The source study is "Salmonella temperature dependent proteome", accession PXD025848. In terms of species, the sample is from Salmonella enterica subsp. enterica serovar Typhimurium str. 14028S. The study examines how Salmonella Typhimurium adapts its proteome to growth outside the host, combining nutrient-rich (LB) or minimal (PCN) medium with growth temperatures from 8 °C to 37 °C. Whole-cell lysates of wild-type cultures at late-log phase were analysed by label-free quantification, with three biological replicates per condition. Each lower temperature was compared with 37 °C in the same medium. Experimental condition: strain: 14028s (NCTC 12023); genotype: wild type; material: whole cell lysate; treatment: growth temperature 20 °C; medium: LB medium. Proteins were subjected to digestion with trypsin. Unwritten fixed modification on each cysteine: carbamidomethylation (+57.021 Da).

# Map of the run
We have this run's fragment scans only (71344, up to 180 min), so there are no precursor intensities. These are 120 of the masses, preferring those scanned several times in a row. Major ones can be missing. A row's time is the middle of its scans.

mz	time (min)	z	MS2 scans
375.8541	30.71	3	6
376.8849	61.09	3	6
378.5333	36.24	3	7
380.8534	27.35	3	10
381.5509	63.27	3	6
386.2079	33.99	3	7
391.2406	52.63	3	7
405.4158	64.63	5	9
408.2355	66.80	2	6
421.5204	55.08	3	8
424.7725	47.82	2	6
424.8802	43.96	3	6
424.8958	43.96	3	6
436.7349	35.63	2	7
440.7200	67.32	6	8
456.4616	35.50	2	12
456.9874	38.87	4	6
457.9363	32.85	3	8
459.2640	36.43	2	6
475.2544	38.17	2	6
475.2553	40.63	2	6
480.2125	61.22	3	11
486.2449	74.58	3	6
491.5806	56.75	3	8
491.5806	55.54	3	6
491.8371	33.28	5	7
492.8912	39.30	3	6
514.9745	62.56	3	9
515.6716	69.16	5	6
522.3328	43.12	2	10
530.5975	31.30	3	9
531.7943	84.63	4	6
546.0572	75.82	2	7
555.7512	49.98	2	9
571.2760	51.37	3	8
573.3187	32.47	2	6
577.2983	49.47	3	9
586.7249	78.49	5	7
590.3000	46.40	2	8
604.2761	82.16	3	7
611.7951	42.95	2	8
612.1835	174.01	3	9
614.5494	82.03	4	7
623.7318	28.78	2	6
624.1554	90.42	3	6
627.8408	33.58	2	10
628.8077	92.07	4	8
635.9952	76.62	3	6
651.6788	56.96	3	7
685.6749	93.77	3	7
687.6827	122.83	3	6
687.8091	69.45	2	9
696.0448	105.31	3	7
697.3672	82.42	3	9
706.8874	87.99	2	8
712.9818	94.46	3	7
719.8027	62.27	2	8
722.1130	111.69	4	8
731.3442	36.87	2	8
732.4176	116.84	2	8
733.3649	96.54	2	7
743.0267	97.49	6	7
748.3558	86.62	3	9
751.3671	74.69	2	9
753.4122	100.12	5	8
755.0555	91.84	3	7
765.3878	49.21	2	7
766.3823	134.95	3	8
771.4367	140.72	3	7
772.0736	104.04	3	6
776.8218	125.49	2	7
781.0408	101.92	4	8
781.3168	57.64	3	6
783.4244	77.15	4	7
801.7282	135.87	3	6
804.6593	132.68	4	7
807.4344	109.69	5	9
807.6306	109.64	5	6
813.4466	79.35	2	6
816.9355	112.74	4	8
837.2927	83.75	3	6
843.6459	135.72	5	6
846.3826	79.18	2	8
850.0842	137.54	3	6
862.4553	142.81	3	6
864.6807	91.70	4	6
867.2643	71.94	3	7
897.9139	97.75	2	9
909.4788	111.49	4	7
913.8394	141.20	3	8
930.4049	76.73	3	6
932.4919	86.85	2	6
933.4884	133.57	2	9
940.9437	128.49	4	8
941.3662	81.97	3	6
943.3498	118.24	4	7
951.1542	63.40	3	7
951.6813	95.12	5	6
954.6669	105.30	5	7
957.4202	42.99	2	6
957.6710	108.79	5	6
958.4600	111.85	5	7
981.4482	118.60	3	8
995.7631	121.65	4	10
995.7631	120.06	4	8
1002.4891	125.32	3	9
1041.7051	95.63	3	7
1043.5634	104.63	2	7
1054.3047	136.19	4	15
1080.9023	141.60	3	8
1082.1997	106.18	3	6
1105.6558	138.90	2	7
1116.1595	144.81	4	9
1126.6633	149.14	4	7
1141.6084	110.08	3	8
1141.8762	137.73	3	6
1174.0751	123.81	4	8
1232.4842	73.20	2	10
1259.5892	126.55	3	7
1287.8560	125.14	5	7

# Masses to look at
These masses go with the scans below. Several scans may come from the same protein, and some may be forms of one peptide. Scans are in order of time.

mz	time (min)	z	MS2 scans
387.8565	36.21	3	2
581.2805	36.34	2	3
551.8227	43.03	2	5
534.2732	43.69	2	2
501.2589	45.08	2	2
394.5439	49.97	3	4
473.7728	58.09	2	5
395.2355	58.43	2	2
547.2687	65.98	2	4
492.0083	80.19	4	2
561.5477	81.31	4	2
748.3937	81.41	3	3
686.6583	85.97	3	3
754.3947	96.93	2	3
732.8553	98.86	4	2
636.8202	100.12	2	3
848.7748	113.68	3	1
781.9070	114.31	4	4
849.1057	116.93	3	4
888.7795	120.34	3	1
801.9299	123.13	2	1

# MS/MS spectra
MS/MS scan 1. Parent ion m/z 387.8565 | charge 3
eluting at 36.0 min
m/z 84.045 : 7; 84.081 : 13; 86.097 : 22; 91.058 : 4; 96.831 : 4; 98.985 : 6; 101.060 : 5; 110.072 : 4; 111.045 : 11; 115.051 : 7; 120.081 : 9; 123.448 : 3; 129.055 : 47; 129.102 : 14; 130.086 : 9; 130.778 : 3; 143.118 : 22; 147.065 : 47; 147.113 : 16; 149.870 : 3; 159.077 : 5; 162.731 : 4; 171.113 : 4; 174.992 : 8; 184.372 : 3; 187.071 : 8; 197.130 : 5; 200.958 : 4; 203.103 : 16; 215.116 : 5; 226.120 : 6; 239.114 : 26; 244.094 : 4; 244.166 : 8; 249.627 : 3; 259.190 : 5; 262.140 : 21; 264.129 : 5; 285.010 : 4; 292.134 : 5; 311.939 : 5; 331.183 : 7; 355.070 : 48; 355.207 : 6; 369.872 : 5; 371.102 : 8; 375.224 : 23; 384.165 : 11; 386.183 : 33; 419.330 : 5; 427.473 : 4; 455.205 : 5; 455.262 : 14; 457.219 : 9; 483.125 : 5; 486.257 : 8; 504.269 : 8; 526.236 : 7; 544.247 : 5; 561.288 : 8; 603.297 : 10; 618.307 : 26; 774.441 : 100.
Identified fragments: y1 147.113, y2 262.140, y3 375.224, y4 504.269, y5 561.288, y6 618.307, b2 239.114, b3 386.183, b4 457.219, b5 544.247, y1-H2O 129.102, y1-NH3 130.086, y4-H2O 486.257, b5-H2O 526.236, b6-H2O 2+ 292.134, GGE internal 244.094, imm(E-H2O) 84.045, imm(K-NH3) 84.081, imm(L/I) 86.097, imm(H) 110.072, imm(F) 120.081
Top candidate: THFASGGELDK [confident, 99%]

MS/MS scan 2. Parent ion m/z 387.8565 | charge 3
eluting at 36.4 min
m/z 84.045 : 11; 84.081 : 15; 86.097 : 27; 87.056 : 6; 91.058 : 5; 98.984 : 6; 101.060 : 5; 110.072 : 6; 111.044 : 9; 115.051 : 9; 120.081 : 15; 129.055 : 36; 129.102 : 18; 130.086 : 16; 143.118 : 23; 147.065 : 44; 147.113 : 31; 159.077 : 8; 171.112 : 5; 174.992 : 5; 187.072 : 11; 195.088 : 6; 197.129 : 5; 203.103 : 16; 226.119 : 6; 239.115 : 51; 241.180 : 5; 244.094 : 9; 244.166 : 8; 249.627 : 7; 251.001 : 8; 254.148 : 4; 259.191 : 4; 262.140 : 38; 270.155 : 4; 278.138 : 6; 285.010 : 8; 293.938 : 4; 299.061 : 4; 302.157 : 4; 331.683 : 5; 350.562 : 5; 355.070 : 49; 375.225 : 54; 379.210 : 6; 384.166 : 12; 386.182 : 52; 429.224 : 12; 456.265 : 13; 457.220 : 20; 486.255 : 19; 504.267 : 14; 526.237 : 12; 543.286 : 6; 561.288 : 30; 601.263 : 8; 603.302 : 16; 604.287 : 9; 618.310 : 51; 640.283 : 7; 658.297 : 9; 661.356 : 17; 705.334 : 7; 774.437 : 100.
The same precursor as scan 1 and at about the same time. Shared peaks include scan 1's b3, b4, y1, y2, y3, y4, y5 and y6.
Identified fragments: y1 147.113, y2 262.140, y3 375.225, y4 504.267, y5 561.288, y6 618.310, b2 239.115, b3 386.182, b4 457.220, b7 658.297, y1-H2O 129.102, y1-NH3 130.086, y4-H2O 486.255, b5-H2O 526.237, b7-H2O 640.283, a4 429.224, GG-CO internal 87.056, GG internal 115.051, AS internal 159.077, GE internal 187.072, GGE internal 244.094, imm(E-H2O) 84.045, imm(K-NH3) 84.081, imm(L/I) 86.097, imm(H) 110.072, imm(F) 120.081
Top candidate: THFASGGELDK [confident, 99%]

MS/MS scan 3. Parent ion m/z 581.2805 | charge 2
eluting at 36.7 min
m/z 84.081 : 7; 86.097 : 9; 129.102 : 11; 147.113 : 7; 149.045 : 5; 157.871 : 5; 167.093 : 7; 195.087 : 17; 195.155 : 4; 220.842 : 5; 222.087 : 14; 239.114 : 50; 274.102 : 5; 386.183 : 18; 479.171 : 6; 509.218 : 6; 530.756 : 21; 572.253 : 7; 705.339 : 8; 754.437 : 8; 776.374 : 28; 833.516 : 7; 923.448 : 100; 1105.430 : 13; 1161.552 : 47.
Same neutral mass as scan 1, at another charge. Shared peaks include scan 1's b2, b3 and y1.
Identified fragments: y1 147.113, y7 705.339, y8 776.374, y9 923.448, y10 2+ 530.756, b2 239.114, b3 386.183, y1-H2O 129.102, prec 1161.552, imm(K-NH3) 84.081, imm(L/I) 86.097
Top candidate: THFASGGELDK [confident, 99%]

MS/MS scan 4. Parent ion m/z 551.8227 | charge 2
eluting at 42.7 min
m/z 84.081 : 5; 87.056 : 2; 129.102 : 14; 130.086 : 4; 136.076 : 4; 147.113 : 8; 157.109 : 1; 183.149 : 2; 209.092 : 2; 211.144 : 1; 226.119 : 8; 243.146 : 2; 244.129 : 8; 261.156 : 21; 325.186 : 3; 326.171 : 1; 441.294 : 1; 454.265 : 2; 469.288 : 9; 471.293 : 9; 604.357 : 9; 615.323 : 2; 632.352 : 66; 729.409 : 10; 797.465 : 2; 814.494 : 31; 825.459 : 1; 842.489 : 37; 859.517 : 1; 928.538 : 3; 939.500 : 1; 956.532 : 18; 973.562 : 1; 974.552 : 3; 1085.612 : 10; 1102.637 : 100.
Identified fragments: y1 147.113, y2 261.156, y4 471.293, b4 469.288, b5 632.352, b6 729.409, b7 842.489, b8 956.532, y1-H2O 129.102, y1-NH3 130.086, y2-H2O 243.146, y2-NH3 244.129, y4-NH3 454.265, b5-NH3 615.323, b7-NH3 825.459, b8-NH3 939.500, a4 441.294, a5 604.357, a7 814.494, a8 928.538, prec 1102.637, PI-CO internal 183.149, PI internal 211.144, PIN internal 325.186, imm(K-NH3) 84.081, imm(N) 87.056, imm(Y) 136.076
Top candidate: RQLAYPINK [confident, 99%]

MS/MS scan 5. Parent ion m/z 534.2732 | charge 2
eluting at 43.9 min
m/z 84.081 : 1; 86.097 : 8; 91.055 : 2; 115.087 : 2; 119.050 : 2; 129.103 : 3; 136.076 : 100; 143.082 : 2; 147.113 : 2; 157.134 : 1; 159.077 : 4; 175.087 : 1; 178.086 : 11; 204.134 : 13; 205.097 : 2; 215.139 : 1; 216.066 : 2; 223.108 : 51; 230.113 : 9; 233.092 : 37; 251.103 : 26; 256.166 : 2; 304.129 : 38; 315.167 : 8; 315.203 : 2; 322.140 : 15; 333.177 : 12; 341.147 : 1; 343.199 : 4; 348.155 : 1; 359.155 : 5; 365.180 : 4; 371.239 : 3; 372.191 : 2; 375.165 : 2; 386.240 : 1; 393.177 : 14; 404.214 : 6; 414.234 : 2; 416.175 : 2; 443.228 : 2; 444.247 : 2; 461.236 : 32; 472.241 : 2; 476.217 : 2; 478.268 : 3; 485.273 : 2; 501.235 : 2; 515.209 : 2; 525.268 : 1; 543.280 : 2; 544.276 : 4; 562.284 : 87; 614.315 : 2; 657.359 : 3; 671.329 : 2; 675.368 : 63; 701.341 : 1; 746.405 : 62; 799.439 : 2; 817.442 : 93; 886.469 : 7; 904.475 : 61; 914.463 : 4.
Identified fragments: y1 147.113, y2 204.134, y3 333.177, y4 404.214, y5 461.236, y6 562.284, y7 675.368, y8 746.405, y9 817.442, y10 904.475, b2 251.103, b3 322.140, b4 393.177, y1-H2O 129.103, y3-H2O 315.167, y5-H2O 443.228, y6-H2O 544.276, y7-H2O 657.359, y9-H2O 799.439, y10-H2O 886.469, b2-H2O 233.092, b3-H2O 304.129, b4-H2O 375.165, a2 223.108, a4 365.180, prec-H2O 2+ 525.268, AA-CO internal 115.087, AA internal 143.082, SA internal 159.077, IT internal 215.139, SAA internal 230.113, AAI internal 256.166, SAAI internal 343.199, TGAE internal 359.155, imm(K-NH3) 84.081, imm(L/I) 86.097, imm(Y) 136.076
Top candidate: YSAAITGAEGK [confident, 99%]

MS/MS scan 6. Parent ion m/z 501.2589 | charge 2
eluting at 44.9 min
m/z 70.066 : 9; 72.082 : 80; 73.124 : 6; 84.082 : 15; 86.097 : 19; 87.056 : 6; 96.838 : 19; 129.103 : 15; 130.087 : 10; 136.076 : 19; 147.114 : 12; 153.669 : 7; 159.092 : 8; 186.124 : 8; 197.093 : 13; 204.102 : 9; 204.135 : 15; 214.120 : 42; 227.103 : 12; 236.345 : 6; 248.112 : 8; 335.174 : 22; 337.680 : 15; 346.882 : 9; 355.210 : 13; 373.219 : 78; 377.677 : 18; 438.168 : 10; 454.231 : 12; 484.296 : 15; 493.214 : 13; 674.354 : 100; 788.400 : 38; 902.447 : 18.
Identified fragments: y1 147.114, y2 204.135, y3 335.174, y6 674.354, y6 2+ 337.680, y7 788.400, y8 902.447, b2 214.120, y1-H2O 129.103, y1-NH3 130.087, b2-NH3 197.093, a2 186.124, PE internal 227.103, NPEI internal 454.231, imm(P) 70.066, imm(V) 72.082, imm(K-NH3) 84.082, imm(L/I) 86.097, imm(N) 87.056
Top candidate: VNNPEIMGK [confident, 99%]

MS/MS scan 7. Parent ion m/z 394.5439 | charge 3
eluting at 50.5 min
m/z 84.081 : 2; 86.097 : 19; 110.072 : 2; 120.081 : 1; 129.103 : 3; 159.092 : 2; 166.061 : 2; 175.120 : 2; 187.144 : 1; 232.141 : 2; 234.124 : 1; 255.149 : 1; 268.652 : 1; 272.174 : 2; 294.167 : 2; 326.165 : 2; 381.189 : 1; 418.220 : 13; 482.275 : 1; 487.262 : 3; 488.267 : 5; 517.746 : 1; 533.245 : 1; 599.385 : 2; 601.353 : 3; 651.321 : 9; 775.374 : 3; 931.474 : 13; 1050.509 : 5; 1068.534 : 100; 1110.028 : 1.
Identified fragments: y1 175.120, y2 232.141, y3 418.220, y4 533.245, y6 775.374, y7 931.474, y8 1068.534, HR internal 294.167, imm(L/I) 86.097, imm(H) 110.072, imm(W) 159.092
Top candidate: IHRLEDWGR [confident, 99%]

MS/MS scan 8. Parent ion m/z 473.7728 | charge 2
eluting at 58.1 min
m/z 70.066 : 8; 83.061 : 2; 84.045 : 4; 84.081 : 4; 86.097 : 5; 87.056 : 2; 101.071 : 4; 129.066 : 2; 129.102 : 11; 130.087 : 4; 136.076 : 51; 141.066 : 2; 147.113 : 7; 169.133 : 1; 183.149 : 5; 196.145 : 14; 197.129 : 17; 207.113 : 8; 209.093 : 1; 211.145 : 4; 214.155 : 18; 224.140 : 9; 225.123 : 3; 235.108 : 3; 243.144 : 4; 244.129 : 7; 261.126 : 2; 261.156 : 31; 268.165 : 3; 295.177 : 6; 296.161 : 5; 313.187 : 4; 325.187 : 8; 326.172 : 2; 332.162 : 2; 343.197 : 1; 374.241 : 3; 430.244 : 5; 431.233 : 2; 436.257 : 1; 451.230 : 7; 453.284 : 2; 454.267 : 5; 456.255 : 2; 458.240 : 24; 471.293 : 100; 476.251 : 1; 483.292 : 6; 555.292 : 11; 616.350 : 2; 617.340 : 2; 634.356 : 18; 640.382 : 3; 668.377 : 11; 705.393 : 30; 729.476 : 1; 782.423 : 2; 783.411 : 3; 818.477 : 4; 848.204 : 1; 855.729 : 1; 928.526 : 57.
Against scan 4, this peptide measures about 156.10 Da lighter. The peaks in common include scan 4's y1, y2 and y4. Shifted by that mass: scan 4's b4 to 313.187 (b3 here), b5 to 476.251 (b4 here).
Identified fragments: y1 147.113, y2 261.156, y3 374.241, y4 471.293, y5 634.356, y6 705.393, y7 818.477, b3 313.187, b4 476.251, y1-H2O 129.102, y1-NH3 130.087, y2-H2O 243.144, y2-NH3 244.129, y4-H2O 453.284, y4-NH3 454.267, b2-H2O 224.140, b2-NH3 225.123, b3-H2O 295.177, b3-NH3 296.161, b4-H2O 458.240, b5-H2O 555.292, b6-H2O 668.377, b7-H2O 782.423, b7-NH3 783.411, a1 101.071, a2 214.155, PI-CO internal 183.149, AY-CO internal 207.113, PI internal 211.145, AY internal 235.108, PIN internal 325.187, AYP internal 332.162, imm(P) 70.066, imm(Q-NH3) 84.045, imm(K-NH3) 84.081, imm(L/I) 86.097, imm(N) 87.056, imm(Y) 136.076
Top candidate: QLAYPINK [confident, 99%]

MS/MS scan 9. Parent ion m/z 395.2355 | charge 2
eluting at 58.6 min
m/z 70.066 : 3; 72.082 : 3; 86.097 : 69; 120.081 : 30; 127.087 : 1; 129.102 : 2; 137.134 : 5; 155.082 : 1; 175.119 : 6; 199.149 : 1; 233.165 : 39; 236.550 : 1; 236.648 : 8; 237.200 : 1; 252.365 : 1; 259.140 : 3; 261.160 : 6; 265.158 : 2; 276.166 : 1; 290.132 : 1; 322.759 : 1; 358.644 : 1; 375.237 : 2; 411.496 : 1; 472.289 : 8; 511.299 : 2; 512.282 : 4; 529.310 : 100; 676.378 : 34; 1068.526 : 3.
Identified fragments: y1 175.119, y2 276.166, y3 375.237, y4 472.289, y4 2+ 236.648, y5 529.310, y5 2+ 265.158, y6 676.378, b2 261.160, y2-NH3 259.140, y5-H2O 511.299, y5-NH3 512.282, a2 233.165, GP-CO internal 127.087, GP internal 155.082, imm(P) 70.066, imm(V) 72.082, imm(L/I) 86.097, imm(F) 120.081
Top candidate: IFGPVTR [confident, 99%]

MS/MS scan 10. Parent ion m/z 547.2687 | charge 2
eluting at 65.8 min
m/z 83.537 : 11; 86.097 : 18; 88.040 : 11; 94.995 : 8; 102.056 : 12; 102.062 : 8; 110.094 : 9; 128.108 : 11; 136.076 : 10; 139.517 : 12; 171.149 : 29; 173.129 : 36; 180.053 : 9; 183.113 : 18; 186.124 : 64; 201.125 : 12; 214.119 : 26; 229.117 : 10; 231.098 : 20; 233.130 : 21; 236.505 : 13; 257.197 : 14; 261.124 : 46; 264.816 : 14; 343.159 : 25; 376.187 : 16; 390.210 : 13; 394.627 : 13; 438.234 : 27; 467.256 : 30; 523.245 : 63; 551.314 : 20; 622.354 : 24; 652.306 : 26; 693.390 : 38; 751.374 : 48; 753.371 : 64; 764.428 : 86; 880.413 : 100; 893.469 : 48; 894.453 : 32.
Identified fragments: y4 390.210, y6 652.306, y7 751.374, y7 2+ 376.187, y8 880.413, b2 214.119, b3 343.159, a2 186.124, imm(D) 88.040, imm(E) 102.056
Top candidate: NVEVFDTGGR [probable, 90%]
Likely also present: VTEAAALAGYK, charge 2, m/z 547.30; its peaks: b2 201.125, y4 438.234, y6 622.354, y7 693.390, y8 764.428, y9 893.469

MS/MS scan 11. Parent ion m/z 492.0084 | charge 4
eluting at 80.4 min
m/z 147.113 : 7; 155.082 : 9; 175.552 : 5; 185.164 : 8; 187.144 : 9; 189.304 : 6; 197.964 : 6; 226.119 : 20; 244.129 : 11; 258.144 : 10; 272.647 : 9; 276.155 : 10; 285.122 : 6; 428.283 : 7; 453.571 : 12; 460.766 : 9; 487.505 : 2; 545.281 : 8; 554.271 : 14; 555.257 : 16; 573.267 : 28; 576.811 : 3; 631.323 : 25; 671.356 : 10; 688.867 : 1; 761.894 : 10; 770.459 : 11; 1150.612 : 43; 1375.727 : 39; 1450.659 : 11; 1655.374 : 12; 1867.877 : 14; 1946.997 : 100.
Identified fragments: y1 147.113, y2 276.155, y7 2+ 460.766, y9 1150.612, y11 1375.727, y12 2+ 761.894, y2-H2O 258.144, y10-NH3 2+ 631.323, b5-NH3 573.267, prec-H2O 4+ 487.505
Top candidate: QADKFPQTELFRVEEK [probable, 90%]

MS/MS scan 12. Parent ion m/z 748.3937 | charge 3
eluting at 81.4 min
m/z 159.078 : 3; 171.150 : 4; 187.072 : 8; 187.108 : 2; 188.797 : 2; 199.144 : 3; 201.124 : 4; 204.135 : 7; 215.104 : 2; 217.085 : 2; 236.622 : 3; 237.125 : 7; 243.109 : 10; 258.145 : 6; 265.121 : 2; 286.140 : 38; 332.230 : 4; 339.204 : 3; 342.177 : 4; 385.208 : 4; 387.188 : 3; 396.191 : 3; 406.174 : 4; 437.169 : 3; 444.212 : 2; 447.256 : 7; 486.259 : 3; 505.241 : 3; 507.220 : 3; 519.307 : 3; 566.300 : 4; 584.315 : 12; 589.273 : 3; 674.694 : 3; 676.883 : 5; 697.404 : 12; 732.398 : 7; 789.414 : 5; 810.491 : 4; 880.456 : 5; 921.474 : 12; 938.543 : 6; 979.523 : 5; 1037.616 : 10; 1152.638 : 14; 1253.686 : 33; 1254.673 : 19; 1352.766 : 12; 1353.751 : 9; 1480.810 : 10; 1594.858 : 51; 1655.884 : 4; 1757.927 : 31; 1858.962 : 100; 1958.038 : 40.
Identified fragments: y2 204.135, y3 332.230, y4 447.256, y5 584.315, y6 697.404, y7 810.491, y8 938.543, y9 1037.616, y9 2+ 519.307, y10 1152.638, y11 1253.686, y12 1352.766, y12 2+ 676.883, y13 1480.810, y14 1594.858, y15 1757.927, y16 1858.962, y17 1958.038, y17 2+ 979.523, b2 187.072, b3 286.140, b4 385.208, b5 486.259, y2-NH3 187.108, y5-H2O 566.300, y13-NH3 2+ 732.398, y14-NH3 2+ 789.414, y16-NH3 2+ 921.474, a2 159.078, a3 258.145, VV-CO internal 171.150, VV internal 199.144, VT internal 201.124, DV internal 215.104, TD internal 217.085, TY-CO internal 237.125, NQ internal 243.109, TY internal 265.121, NQV internal 342.177, YNQ internal 406.174, QVTD internal 444.212, YNQV internal 505.241, TYNQ internal 507.220
Top candidate: ADVVTYNQVTDVQILHDKGK [confident, 99%]

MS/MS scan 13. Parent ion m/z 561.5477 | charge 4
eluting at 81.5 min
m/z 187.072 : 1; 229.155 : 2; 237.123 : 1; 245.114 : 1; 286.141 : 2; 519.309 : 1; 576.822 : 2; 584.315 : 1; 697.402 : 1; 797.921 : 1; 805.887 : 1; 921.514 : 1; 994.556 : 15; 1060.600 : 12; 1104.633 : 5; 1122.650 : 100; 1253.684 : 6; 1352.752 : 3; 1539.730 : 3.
Same neutral mass as scan 12, in a different charge state and at about the same time. The peaks in common include scan 12's b2, b3, y5, y6, y9 2+, y11 and y12.
Identified fragments: y5 584.315, y6 697.402, y9 2+ 519.309, y10 2+ 576.822, y11 1253.684, y12 1352.752, b2 187.072, b3 286.141, y8-NH3 921.514
Top candidate: ADVVTYNQVTDVQILHDKGK [probable, 90%]

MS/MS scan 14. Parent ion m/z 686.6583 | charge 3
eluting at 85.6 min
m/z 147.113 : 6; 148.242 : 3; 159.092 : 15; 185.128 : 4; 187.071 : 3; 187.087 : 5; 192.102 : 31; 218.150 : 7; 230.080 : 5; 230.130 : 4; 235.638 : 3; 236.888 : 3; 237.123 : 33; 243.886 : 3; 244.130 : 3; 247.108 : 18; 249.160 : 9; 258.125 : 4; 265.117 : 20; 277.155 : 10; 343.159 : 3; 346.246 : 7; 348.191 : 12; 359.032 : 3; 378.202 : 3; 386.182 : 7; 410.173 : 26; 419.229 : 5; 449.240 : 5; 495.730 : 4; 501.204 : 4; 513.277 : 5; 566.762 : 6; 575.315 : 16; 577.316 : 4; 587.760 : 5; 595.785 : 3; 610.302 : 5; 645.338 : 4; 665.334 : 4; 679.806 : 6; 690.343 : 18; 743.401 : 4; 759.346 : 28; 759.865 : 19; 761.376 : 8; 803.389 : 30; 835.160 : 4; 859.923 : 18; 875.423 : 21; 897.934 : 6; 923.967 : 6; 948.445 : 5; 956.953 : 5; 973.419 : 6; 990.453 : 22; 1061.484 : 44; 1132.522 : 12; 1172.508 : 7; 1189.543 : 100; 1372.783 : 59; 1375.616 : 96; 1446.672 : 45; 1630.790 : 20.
Identified fragments: y1 147.113, y2 218.150, y3 346.246, y6 575.315, y7 690.343, y8 761.376, y9 875.423, y10 990.453, y10 2+ 495.730, y11 1061.484, y12 1132.522, y12 2+ 566.762, y13 1189.543, y14 1375.616, y15 1446.672, y16 2+ 759.346, y17 1630.790, b2 265.117, y10-NH3 973.419, y13-NH3 1172.508, y14-NH3 2+ 679.806, b2-H2O 247.108, b3-H2O 410.173, b6-H2O 665.334, a2 237.123, LA internal 185.128, AD internal 187.071, AW-CO internal 230.130, DK internal 244.130, YL-CO internal 249.160, AW internal 258.125, YL internal 277.155, YLA internal 348.191, TYL internal 378.202, AAWG internal 386.182, YLAA internal 419.229, TYLA internal 449.240, imm(W) 159.092
Top candidate: YTYLAAWGAADNADGGDKAK [confident, 99%]

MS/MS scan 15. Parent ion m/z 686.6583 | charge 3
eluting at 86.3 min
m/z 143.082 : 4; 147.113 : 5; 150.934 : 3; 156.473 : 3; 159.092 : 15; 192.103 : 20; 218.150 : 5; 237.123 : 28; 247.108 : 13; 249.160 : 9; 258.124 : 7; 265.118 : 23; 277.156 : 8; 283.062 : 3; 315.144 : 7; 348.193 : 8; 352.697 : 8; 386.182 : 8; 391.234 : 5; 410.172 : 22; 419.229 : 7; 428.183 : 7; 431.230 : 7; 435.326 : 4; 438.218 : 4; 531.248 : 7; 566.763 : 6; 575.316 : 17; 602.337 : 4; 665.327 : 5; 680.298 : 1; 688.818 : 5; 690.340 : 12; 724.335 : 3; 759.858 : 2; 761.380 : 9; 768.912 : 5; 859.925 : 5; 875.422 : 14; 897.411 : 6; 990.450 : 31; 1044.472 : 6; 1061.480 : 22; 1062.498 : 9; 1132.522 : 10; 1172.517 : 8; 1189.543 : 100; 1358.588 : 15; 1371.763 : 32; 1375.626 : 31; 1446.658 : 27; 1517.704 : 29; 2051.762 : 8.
Same precursor as scan 14. The peaks in common include that scan's y9, y10, y11, y12, y12 2+, y13, y14 and y15.
Identified fragments: y1 147.113, y2 218.150, y6 575.316, y7 690.340, y8 761.380, y9 875.422, y9 2+ 438.218, y10 990.450, y11 1061.480, y11 2+ 531.248, y12 1132.522, y12 2+ 566.763, y13 1189.543, y14 1375.626, y15 1446.658, y16 1517.704, b2 265.118, b3 428.183, y13-NH3 1172.517, y14-NH3 1358.588, b2-H2O 247.108, b3-H2O 410.172, b6-H2O 665.327, a2 237.123, AA internal 143.082, YL-CO internal 249.160, AW internal 258.124, YL internal 277.156, AWG internal 315.144, YLA internal 348.193, AAWG internal 386.182, YLAA internal 419.229, imm(W) 159.092
Top candidate: YTYLAAWGAADNADGGDKAK [confident, 99%]

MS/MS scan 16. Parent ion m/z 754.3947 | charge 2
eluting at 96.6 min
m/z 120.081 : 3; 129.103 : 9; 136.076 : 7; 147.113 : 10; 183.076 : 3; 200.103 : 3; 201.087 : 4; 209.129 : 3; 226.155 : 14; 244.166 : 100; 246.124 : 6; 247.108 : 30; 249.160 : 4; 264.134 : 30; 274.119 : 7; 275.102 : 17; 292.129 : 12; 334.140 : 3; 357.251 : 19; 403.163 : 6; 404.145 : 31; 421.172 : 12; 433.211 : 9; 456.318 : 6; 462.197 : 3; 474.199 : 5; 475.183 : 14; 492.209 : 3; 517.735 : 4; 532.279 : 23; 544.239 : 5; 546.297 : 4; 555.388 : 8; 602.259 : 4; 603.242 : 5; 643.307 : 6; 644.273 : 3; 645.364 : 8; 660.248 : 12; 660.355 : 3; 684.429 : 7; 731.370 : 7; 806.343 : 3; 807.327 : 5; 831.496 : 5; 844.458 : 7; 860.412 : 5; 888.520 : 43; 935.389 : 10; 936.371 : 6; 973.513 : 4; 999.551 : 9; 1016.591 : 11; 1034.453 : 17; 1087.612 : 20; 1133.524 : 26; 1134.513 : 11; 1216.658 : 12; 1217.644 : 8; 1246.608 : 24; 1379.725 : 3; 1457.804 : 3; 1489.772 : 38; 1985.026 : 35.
Identified fragments: y1 147.113, y2 244.166, y3 357.251, y4 456.318, y5 555.388, y6 684.429, y7 831.496, y8 888.520, y10 1087.612, y11 1216.658, y12 1379.725, b2 292.129, b3 421.172, b4 492.209, y1-H2O 129.103, y2-H2O 226.155, y9-NH3 999.551, b2-H2O 274.119, b2-NH3 275.102, b3-H2O 403.163, b3-NH3 404.145, b4-H2O 474.199, b4-NH3 475.183, b5-H2O 602.259, b5-NH3 603.242, b7-H2O 806.343, b7-NH3 807.327, b8-H2O 935.389, b8-NH3 936.371, b9-H2O 1034.453, b10-H2O 1133.524, b10-NH3 1134.513, b11-H2O 1246.608, a2 264.134, EA-H2O internal 183.076, AQ internal 200.103, EA internal 201.087, GFE internal 334.140, GFEV internal 433.211, QGFE internal 462.197, imm(F) 120.081, imm(Y) 136.076
Top candidate: QYEAQGFEVVIPK [confident, 99%]

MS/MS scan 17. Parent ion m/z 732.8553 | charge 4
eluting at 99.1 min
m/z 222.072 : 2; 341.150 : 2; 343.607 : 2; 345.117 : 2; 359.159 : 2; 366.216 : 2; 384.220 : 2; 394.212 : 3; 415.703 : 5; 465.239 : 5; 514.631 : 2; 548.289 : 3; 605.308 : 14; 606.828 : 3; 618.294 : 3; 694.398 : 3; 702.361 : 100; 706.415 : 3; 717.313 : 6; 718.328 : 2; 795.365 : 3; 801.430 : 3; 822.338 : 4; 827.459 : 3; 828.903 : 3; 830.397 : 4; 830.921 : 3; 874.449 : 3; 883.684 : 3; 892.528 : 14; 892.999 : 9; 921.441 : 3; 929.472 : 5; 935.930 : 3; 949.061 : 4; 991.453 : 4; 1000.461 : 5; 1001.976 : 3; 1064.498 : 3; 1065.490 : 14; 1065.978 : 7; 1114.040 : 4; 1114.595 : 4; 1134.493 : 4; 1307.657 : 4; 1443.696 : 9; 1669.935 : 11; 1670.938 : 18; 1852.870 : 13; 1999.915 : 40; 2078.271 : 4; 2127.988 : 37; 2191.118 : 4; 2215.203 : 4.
Identified fragments: y4 548.289, y5 605.308, y6 702.361, y7 801.430, y16 1852.870, y16 3+ 618.294, b5 717.313, b5 2+ 359.159, b6 830.397, b6 2+ 415.703, b7 929.472, b7 2+ 465.239, b11 1443.696, b15 2+ 935.930, b16 1999.915, b16 2+ 1000.461, b17 2127.988, b17 2+ 1064.498, b16-H2O 2+ 991.453
Top candidate: MRHYEIVFMVHPDQSEQVPGMIER [probable, 90%]

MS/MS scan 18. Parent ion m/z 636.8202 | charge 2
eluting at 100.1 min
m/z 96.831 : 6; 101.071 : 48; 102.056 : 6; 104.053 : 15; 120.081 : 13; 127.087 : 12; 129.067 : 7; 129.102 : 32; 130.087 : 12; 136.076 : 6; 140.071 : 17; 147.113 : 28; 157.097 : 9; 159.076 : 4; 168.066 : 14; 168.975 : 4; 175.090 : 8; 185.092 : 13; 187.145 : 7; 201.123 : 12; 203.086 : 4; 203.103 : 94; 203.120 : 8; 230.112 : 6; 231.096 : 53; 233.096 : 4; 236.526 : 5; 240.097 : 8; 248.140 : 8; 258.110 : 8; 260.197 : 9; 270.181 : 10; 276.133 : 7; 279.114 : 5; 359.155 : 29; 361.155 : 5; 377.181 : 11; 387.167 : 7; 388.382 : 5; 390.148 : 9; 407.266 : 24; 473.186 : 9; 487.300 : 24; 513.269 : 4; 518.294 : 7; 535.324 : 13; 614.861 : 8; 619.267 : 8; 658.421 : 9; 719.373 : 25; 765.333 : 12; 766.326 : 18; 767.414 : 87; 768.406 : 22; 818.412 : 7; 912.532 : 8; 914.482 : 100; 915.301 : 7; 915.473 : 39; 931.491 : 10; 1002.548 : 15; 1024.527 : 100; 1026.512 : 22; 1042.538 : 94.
Identified fragments: y1 147.113, y2 260.197, y3 407.266, y4 535.324, y6 767.414, y7 914.482, y8 1042.538, b2 231.096, b3 359.155, y1-H2O 129.102, y1-NH3 130.087, y4-NH3 518.294, y8-H2O 1024.527, a2 203.103, TQ internal 230.112, MT internal 233.096, EQ-H2O internal 240.097, QF-CO internal 248.140, EQ internal 258.110, QF internal 276.133, FM internal 279.114, MTQ internal 361.155, TQF internal 377.181, imm(Q) 101.071, imm(E) 102.056, imm(M) 104.053, imm(F) 120.081
Top candidate: TEQFMTQFLK [confident, 99%]

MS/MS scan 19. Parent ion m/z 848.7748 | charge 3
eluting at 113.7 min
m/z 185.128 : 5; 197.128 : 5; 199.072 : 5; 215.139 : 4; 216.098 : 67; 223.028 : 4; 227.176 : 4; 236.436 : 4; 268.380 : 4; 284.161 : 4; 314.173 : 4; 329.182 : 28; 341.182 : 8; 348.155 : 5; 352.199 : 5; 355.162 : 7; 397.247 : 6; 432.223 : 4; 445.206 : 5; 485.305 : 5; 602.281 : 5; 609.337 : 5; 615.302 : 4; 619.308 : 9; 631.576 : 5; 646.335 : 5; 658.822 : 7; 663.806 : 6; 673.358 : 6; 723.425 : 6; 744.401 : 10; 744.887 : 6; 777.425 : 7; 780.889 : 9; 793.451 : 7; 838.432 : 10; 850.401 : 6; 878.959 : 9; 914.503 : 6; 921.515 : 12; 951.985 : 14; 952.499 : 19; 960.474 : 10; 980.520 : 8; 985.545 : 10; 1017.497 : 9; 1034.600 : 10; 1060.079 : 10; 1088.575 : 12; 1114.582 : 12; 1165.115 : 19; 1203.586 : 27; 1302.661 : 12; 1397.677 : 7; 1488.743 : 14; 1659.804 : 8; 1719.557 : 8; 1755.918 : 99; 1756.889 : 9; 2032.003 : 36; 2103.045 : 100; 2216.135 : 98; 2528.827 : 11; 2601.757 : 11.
Identified fragments: y6 619.308, y9 960.474, y10 1088.575, y11 1203.586, y12 1302.661, y13 1488.743, y13 2+ 744.887, y16 1755.918, y17 2+ 951.985, y18 2032.003, y19 2103.045, y20 2216.135, y21 2+ 1165.115, b2 216.098, b3 329.182, b9 985.545, y6-NH3 602.281, b2-NH3 199.072, LA internal 185.128, PV internal 197.128, IL internal 227.176, LAE internal 314.173, AEF internal 348.155, AEFP internal 445.206
Top candidate: TNILAEFPVAWVDKNVQANGTEK [confident, 99%]
Likely also present: TLHLADSELSEEALIQALVEHPK, charge 3, m/z 848.45; its peaks: b2 215.139, b3 352.199, y5 609.337, y8 921.515, y9 1034.600

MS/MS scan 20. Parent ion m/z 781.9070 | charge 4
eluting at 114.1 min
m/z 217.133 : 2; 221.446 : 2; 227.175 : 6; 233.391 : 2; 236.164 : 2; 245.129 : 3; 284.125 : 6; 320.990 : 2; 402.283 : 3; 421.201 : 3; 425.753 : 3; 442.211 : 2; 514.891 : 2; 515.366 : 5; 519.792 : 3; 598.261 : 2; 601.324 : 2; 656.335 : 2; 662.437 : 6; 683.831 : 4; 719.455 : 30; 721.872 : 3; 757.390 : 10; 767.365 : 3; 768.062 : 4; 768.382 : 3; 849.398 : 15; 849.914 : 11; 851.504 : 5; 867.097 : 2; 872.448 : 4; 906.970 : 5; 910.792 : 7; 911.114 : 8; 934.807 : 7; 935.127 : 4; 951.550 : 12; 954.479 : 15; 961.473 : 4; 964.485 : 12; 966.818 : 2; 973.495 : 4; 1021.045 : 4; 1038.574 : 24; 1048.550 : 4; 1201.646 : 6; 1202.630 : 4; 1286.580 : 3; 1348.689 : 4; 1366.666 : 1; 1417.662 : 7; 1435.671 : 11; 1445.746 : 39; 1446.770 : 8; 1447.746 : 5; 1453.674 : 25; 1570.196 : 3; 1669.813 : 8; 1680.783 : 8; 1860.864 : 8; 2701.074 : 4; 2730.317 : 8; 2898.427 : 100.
Identified fragments: y3 402.283, y4 515.366, y5 662.437, y6 719.455, y7 2+ 425.753, y8 951.550, y9 1038.574, y9 2+ 519.792, y10 1201.646, y10 2+ 601.324, y11 1348.689, y12 1445.746, y22 3+ 872.448, y23 2730.317, y23 3+ 910.792, y25 2898.427, y25 3+ 966.818, b2 227.175, y17-NH3 2+ 964.485, PF-CO internal 217.133, PF internal 245.129, PAD internal 284.125, PADWQ internal 598.261
Top candidate: LIPADWQSRLPNNSSPFYSTMGFLVRK [possible, 50%]; or LLPADWQSRLPNNSSPFYSTMGFLVRK [possible, 50%]
These differ only by I and L, which have the same mass.

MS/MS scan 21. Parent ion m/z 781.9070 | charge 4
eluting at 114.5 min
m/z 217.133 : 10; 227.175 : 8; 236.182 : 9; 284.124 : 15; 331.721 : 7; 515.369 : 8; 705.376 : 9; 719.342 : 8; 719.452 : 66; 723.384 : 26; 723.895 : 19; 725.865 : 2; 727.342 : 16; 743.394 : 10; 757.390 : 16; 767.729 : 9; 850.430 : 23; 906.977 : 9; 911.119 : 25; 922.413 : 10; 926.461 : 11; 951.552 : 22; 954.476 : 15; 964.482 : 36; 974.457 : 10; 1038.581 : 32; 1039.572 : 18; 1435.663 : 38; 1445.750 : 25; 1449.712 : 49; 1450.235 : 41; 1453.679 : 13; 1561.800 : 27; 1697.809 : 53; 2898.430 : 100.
Identified fragments: y4 515.369, y5 2+ 331.721, y6 719.452, y8 951.552, y9 1038.581, y12 1445.750, y12 2+ 723.384, y20 3+ 767.729, y25 2898.430, y25 2+ 1449.712, b2 227.175, y17-NH3 2+ 964.482, PAD internal 284.124
Top candidate: LIPADWQSRLPNNSSPFYSTMGFLVRK [possible, 45%]; or LLPADWQSRLPNNSSPFYSTMGFLVRK [possible, 45%]
These differ only by I and L, which have the same mass.

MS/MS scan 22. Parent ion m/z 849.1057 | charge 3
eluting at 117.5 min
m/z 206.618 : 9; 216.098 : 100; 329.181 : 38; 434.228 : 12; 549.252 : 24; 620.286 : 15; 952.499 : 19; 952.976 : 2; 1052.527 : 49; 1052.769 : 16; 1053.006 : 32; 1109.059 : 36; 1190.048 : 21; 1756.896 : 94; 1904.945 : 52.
Relative to scan 19, this peptide measures about 0.99 Da heavier. Shared peaks include scan 19's b2 and b3. Moved by the same mass, divided by the ion's charge: scan 19's y6 to 620.286, y16 to 1756.896, y17 2+ to 952.499.
Identified fragments: y4 434.228, y5 549.252, y6 620.286, y16 1756.896, y17 2+ 952.499, y19 2+ 1052.527, y20 2+ 1109.059, b2 216.098, b3 329.181
Top candidate: TNILAEFPVAWVDKNVQAN(+0.98)GTEK [probable, 90%]

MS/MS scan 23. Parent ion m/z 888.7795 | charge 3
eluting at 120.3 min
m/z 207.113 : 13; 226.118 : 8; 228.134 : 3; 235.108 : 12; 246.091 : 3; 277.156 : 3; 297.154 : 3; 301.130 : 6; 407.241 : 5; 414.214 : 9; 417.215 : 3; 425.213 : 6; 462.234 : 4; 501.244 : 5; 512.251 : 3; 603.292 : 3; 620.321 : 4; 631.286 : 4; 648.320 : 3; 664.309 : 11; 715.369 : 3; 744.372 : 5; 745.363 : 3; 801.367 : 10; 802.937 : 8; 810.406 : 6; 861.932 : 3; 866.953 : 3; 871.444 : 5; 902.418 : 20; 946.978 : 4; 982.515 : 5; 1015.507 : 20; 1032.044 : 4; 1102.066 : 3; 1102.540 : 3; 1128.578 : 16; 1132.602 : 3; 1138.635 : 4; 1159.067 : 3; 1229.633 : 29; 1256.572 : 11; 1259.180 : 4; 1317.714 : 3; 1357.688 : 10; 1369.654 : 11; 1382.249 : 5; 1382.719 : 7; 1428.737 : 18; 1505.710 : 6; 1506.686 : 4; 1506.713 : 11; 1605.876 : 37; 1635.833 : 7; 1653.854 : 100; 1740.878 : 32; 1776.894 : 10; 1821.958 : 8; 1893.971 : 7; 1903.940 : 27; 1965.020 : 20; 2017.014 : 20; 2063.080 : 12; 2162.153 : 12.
Identified fragments: y3 501.244, y4 664.309, y5 801.367, y6 902.418, y7 1015.507, y8 1128.578, y9 1229.633, y10 1357.688, y11 1428.737, y13 1653.854, y14 1740.878, y15 1903.940, y16 2017.014, y17 2+ 1102.066, y18 2+ 1159.067, b2 235.108, b4 462.234, b5 648.320, y13-H2O 1635.833, y14-H2O 2+ 861.932, b5-NH3 631.286, b6-NH3 744.372, a2 207.113, a5 620.321, PQ internal 226.118, LN internal 228.134, YL internal 277.156, PQA internal 297.154, NW internal 301.130, LNW internal 414.214, PQAQ internal 425.213
Top candidate: AYLNWLYSPQAQTIITHYYYR [confident, 99%]

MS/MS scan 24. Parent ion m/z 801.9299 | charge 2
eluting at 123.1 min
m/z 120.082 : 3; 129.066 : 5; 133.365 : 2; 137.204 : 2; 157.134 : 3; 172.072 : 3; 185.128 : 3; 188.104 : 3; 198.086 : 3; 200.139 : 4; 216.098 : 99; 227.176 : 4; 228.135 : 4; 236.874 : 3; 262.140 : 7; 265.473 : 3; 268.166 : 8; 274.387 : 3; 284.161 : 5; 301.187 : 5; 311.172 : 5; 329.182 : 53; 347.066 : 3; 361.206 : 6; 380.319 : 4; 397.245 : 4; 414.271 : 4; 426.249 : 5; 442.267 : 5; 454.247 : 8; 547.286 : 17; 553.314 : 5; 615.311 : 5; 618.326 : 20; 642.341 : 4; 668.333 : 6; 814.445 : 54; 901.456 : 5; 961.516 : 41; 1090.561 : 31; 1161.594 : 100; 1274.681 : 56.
Relative to scan 19, the neutral mass is about 941.46 Da lighter. Recurring here: that scan's b2 and b3. Moved by the same mass: that scan's y12 to 361.206 (y3 here), y13 to 547.286 (y4 here), y16 to 814.445 (y7 here), y18 to 1090.561 (y9 here), y19 to 1161.594 (y10 here).
Identified fragments: y2 262.140, y3 361.206, y4 547.286, y5 618.326, y7 814.445, y8 961.516, y9 1090.561, y10 1161.594, y11 1274.681, b2 216.098, b3 329.182, b4 442.267, b6 642.341, b2-H2O 198.086, b3-H2O 311.172, a2 188.104, a3 301.187, a4 414.271, LA-CO internal 157.134, LA internal 185.128, NI-CO internal 200.139, IL internal 227.176, NI internal 228.135, PVA internal 268.166, PVAW internal 454.247, PVAWV internal 553.314, imm(F) 120.082
Top candidate: TNILAEFPVAWVDK [confident, 99%]

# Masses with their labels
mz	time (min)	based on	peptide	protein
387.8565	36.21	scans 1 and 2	THFASGGELDK	cysP
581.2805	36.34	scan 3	THFASGGELDK	cysP
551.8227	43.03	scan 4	RQLAYPINK	rpsF
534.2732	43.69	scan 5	YSAAITGAEGK	rpsF
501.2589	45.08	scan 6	VNNPEIMGK	cysP
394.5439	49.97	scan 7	IHRLEDWGR	rpsF
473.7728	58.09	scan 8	QLAYPINK	rpsF
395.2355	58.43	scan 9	IFGPVTR	rplN
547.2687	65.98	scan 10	NVEVFDTGGR	cysP
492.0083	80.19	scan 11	QADKFPQTELFRVEEK	cysP
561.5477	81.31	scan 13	ADVVTYNQVTDVQILHDKGK	cysP
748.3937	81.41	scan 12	ADVVTYNQVTDVQILHDKGK	cysP
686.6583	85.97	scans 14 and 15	YTYLAAWGAADNADGGDKAK	cysP
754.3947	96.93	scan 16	QYEAQGFEVVIPK	cysP
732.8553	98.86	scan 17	MRHYEIVFMVHPDQSEQVPGMIER	rpsF
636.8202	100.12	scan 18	TEQFMTQFLK	cysP
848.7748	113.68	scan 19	TNILAEFPVAWVDKNVQANGTEK	cysP
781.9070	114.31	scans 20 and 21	LIPADWQSRLPNNSSPFYSTMGFLVRK (I or L uncertain)	cysP
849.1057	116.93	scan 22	TNILAEFPVAWVDKNVQAN(+0.98)GTEK	cysP
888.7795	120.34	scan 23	AYLNWLYSPQAQTIITHYYYR	cysP
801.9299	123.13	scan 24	TNILAEFPVAWVDK	cysP

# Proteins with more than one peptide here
- Scans 1, 2, 3, 6, 10, 11, 12, 13, 14, 15, 16, 18, 19, 20, 21, 22, 23 and 24: 12 peptides of Thiosulfate-binding protein (cysP, P41031). These scans cover residues 82-128, 160-199, 227-262, 266-311 and 321-331 of its 338 residues.
- Scans 4, 5, 7, 8 and 17: 5 peptides of Small ribosomal subunit protein bS6 (rpsF, P66593). These scans cover residues 1-53 of its 131 residues.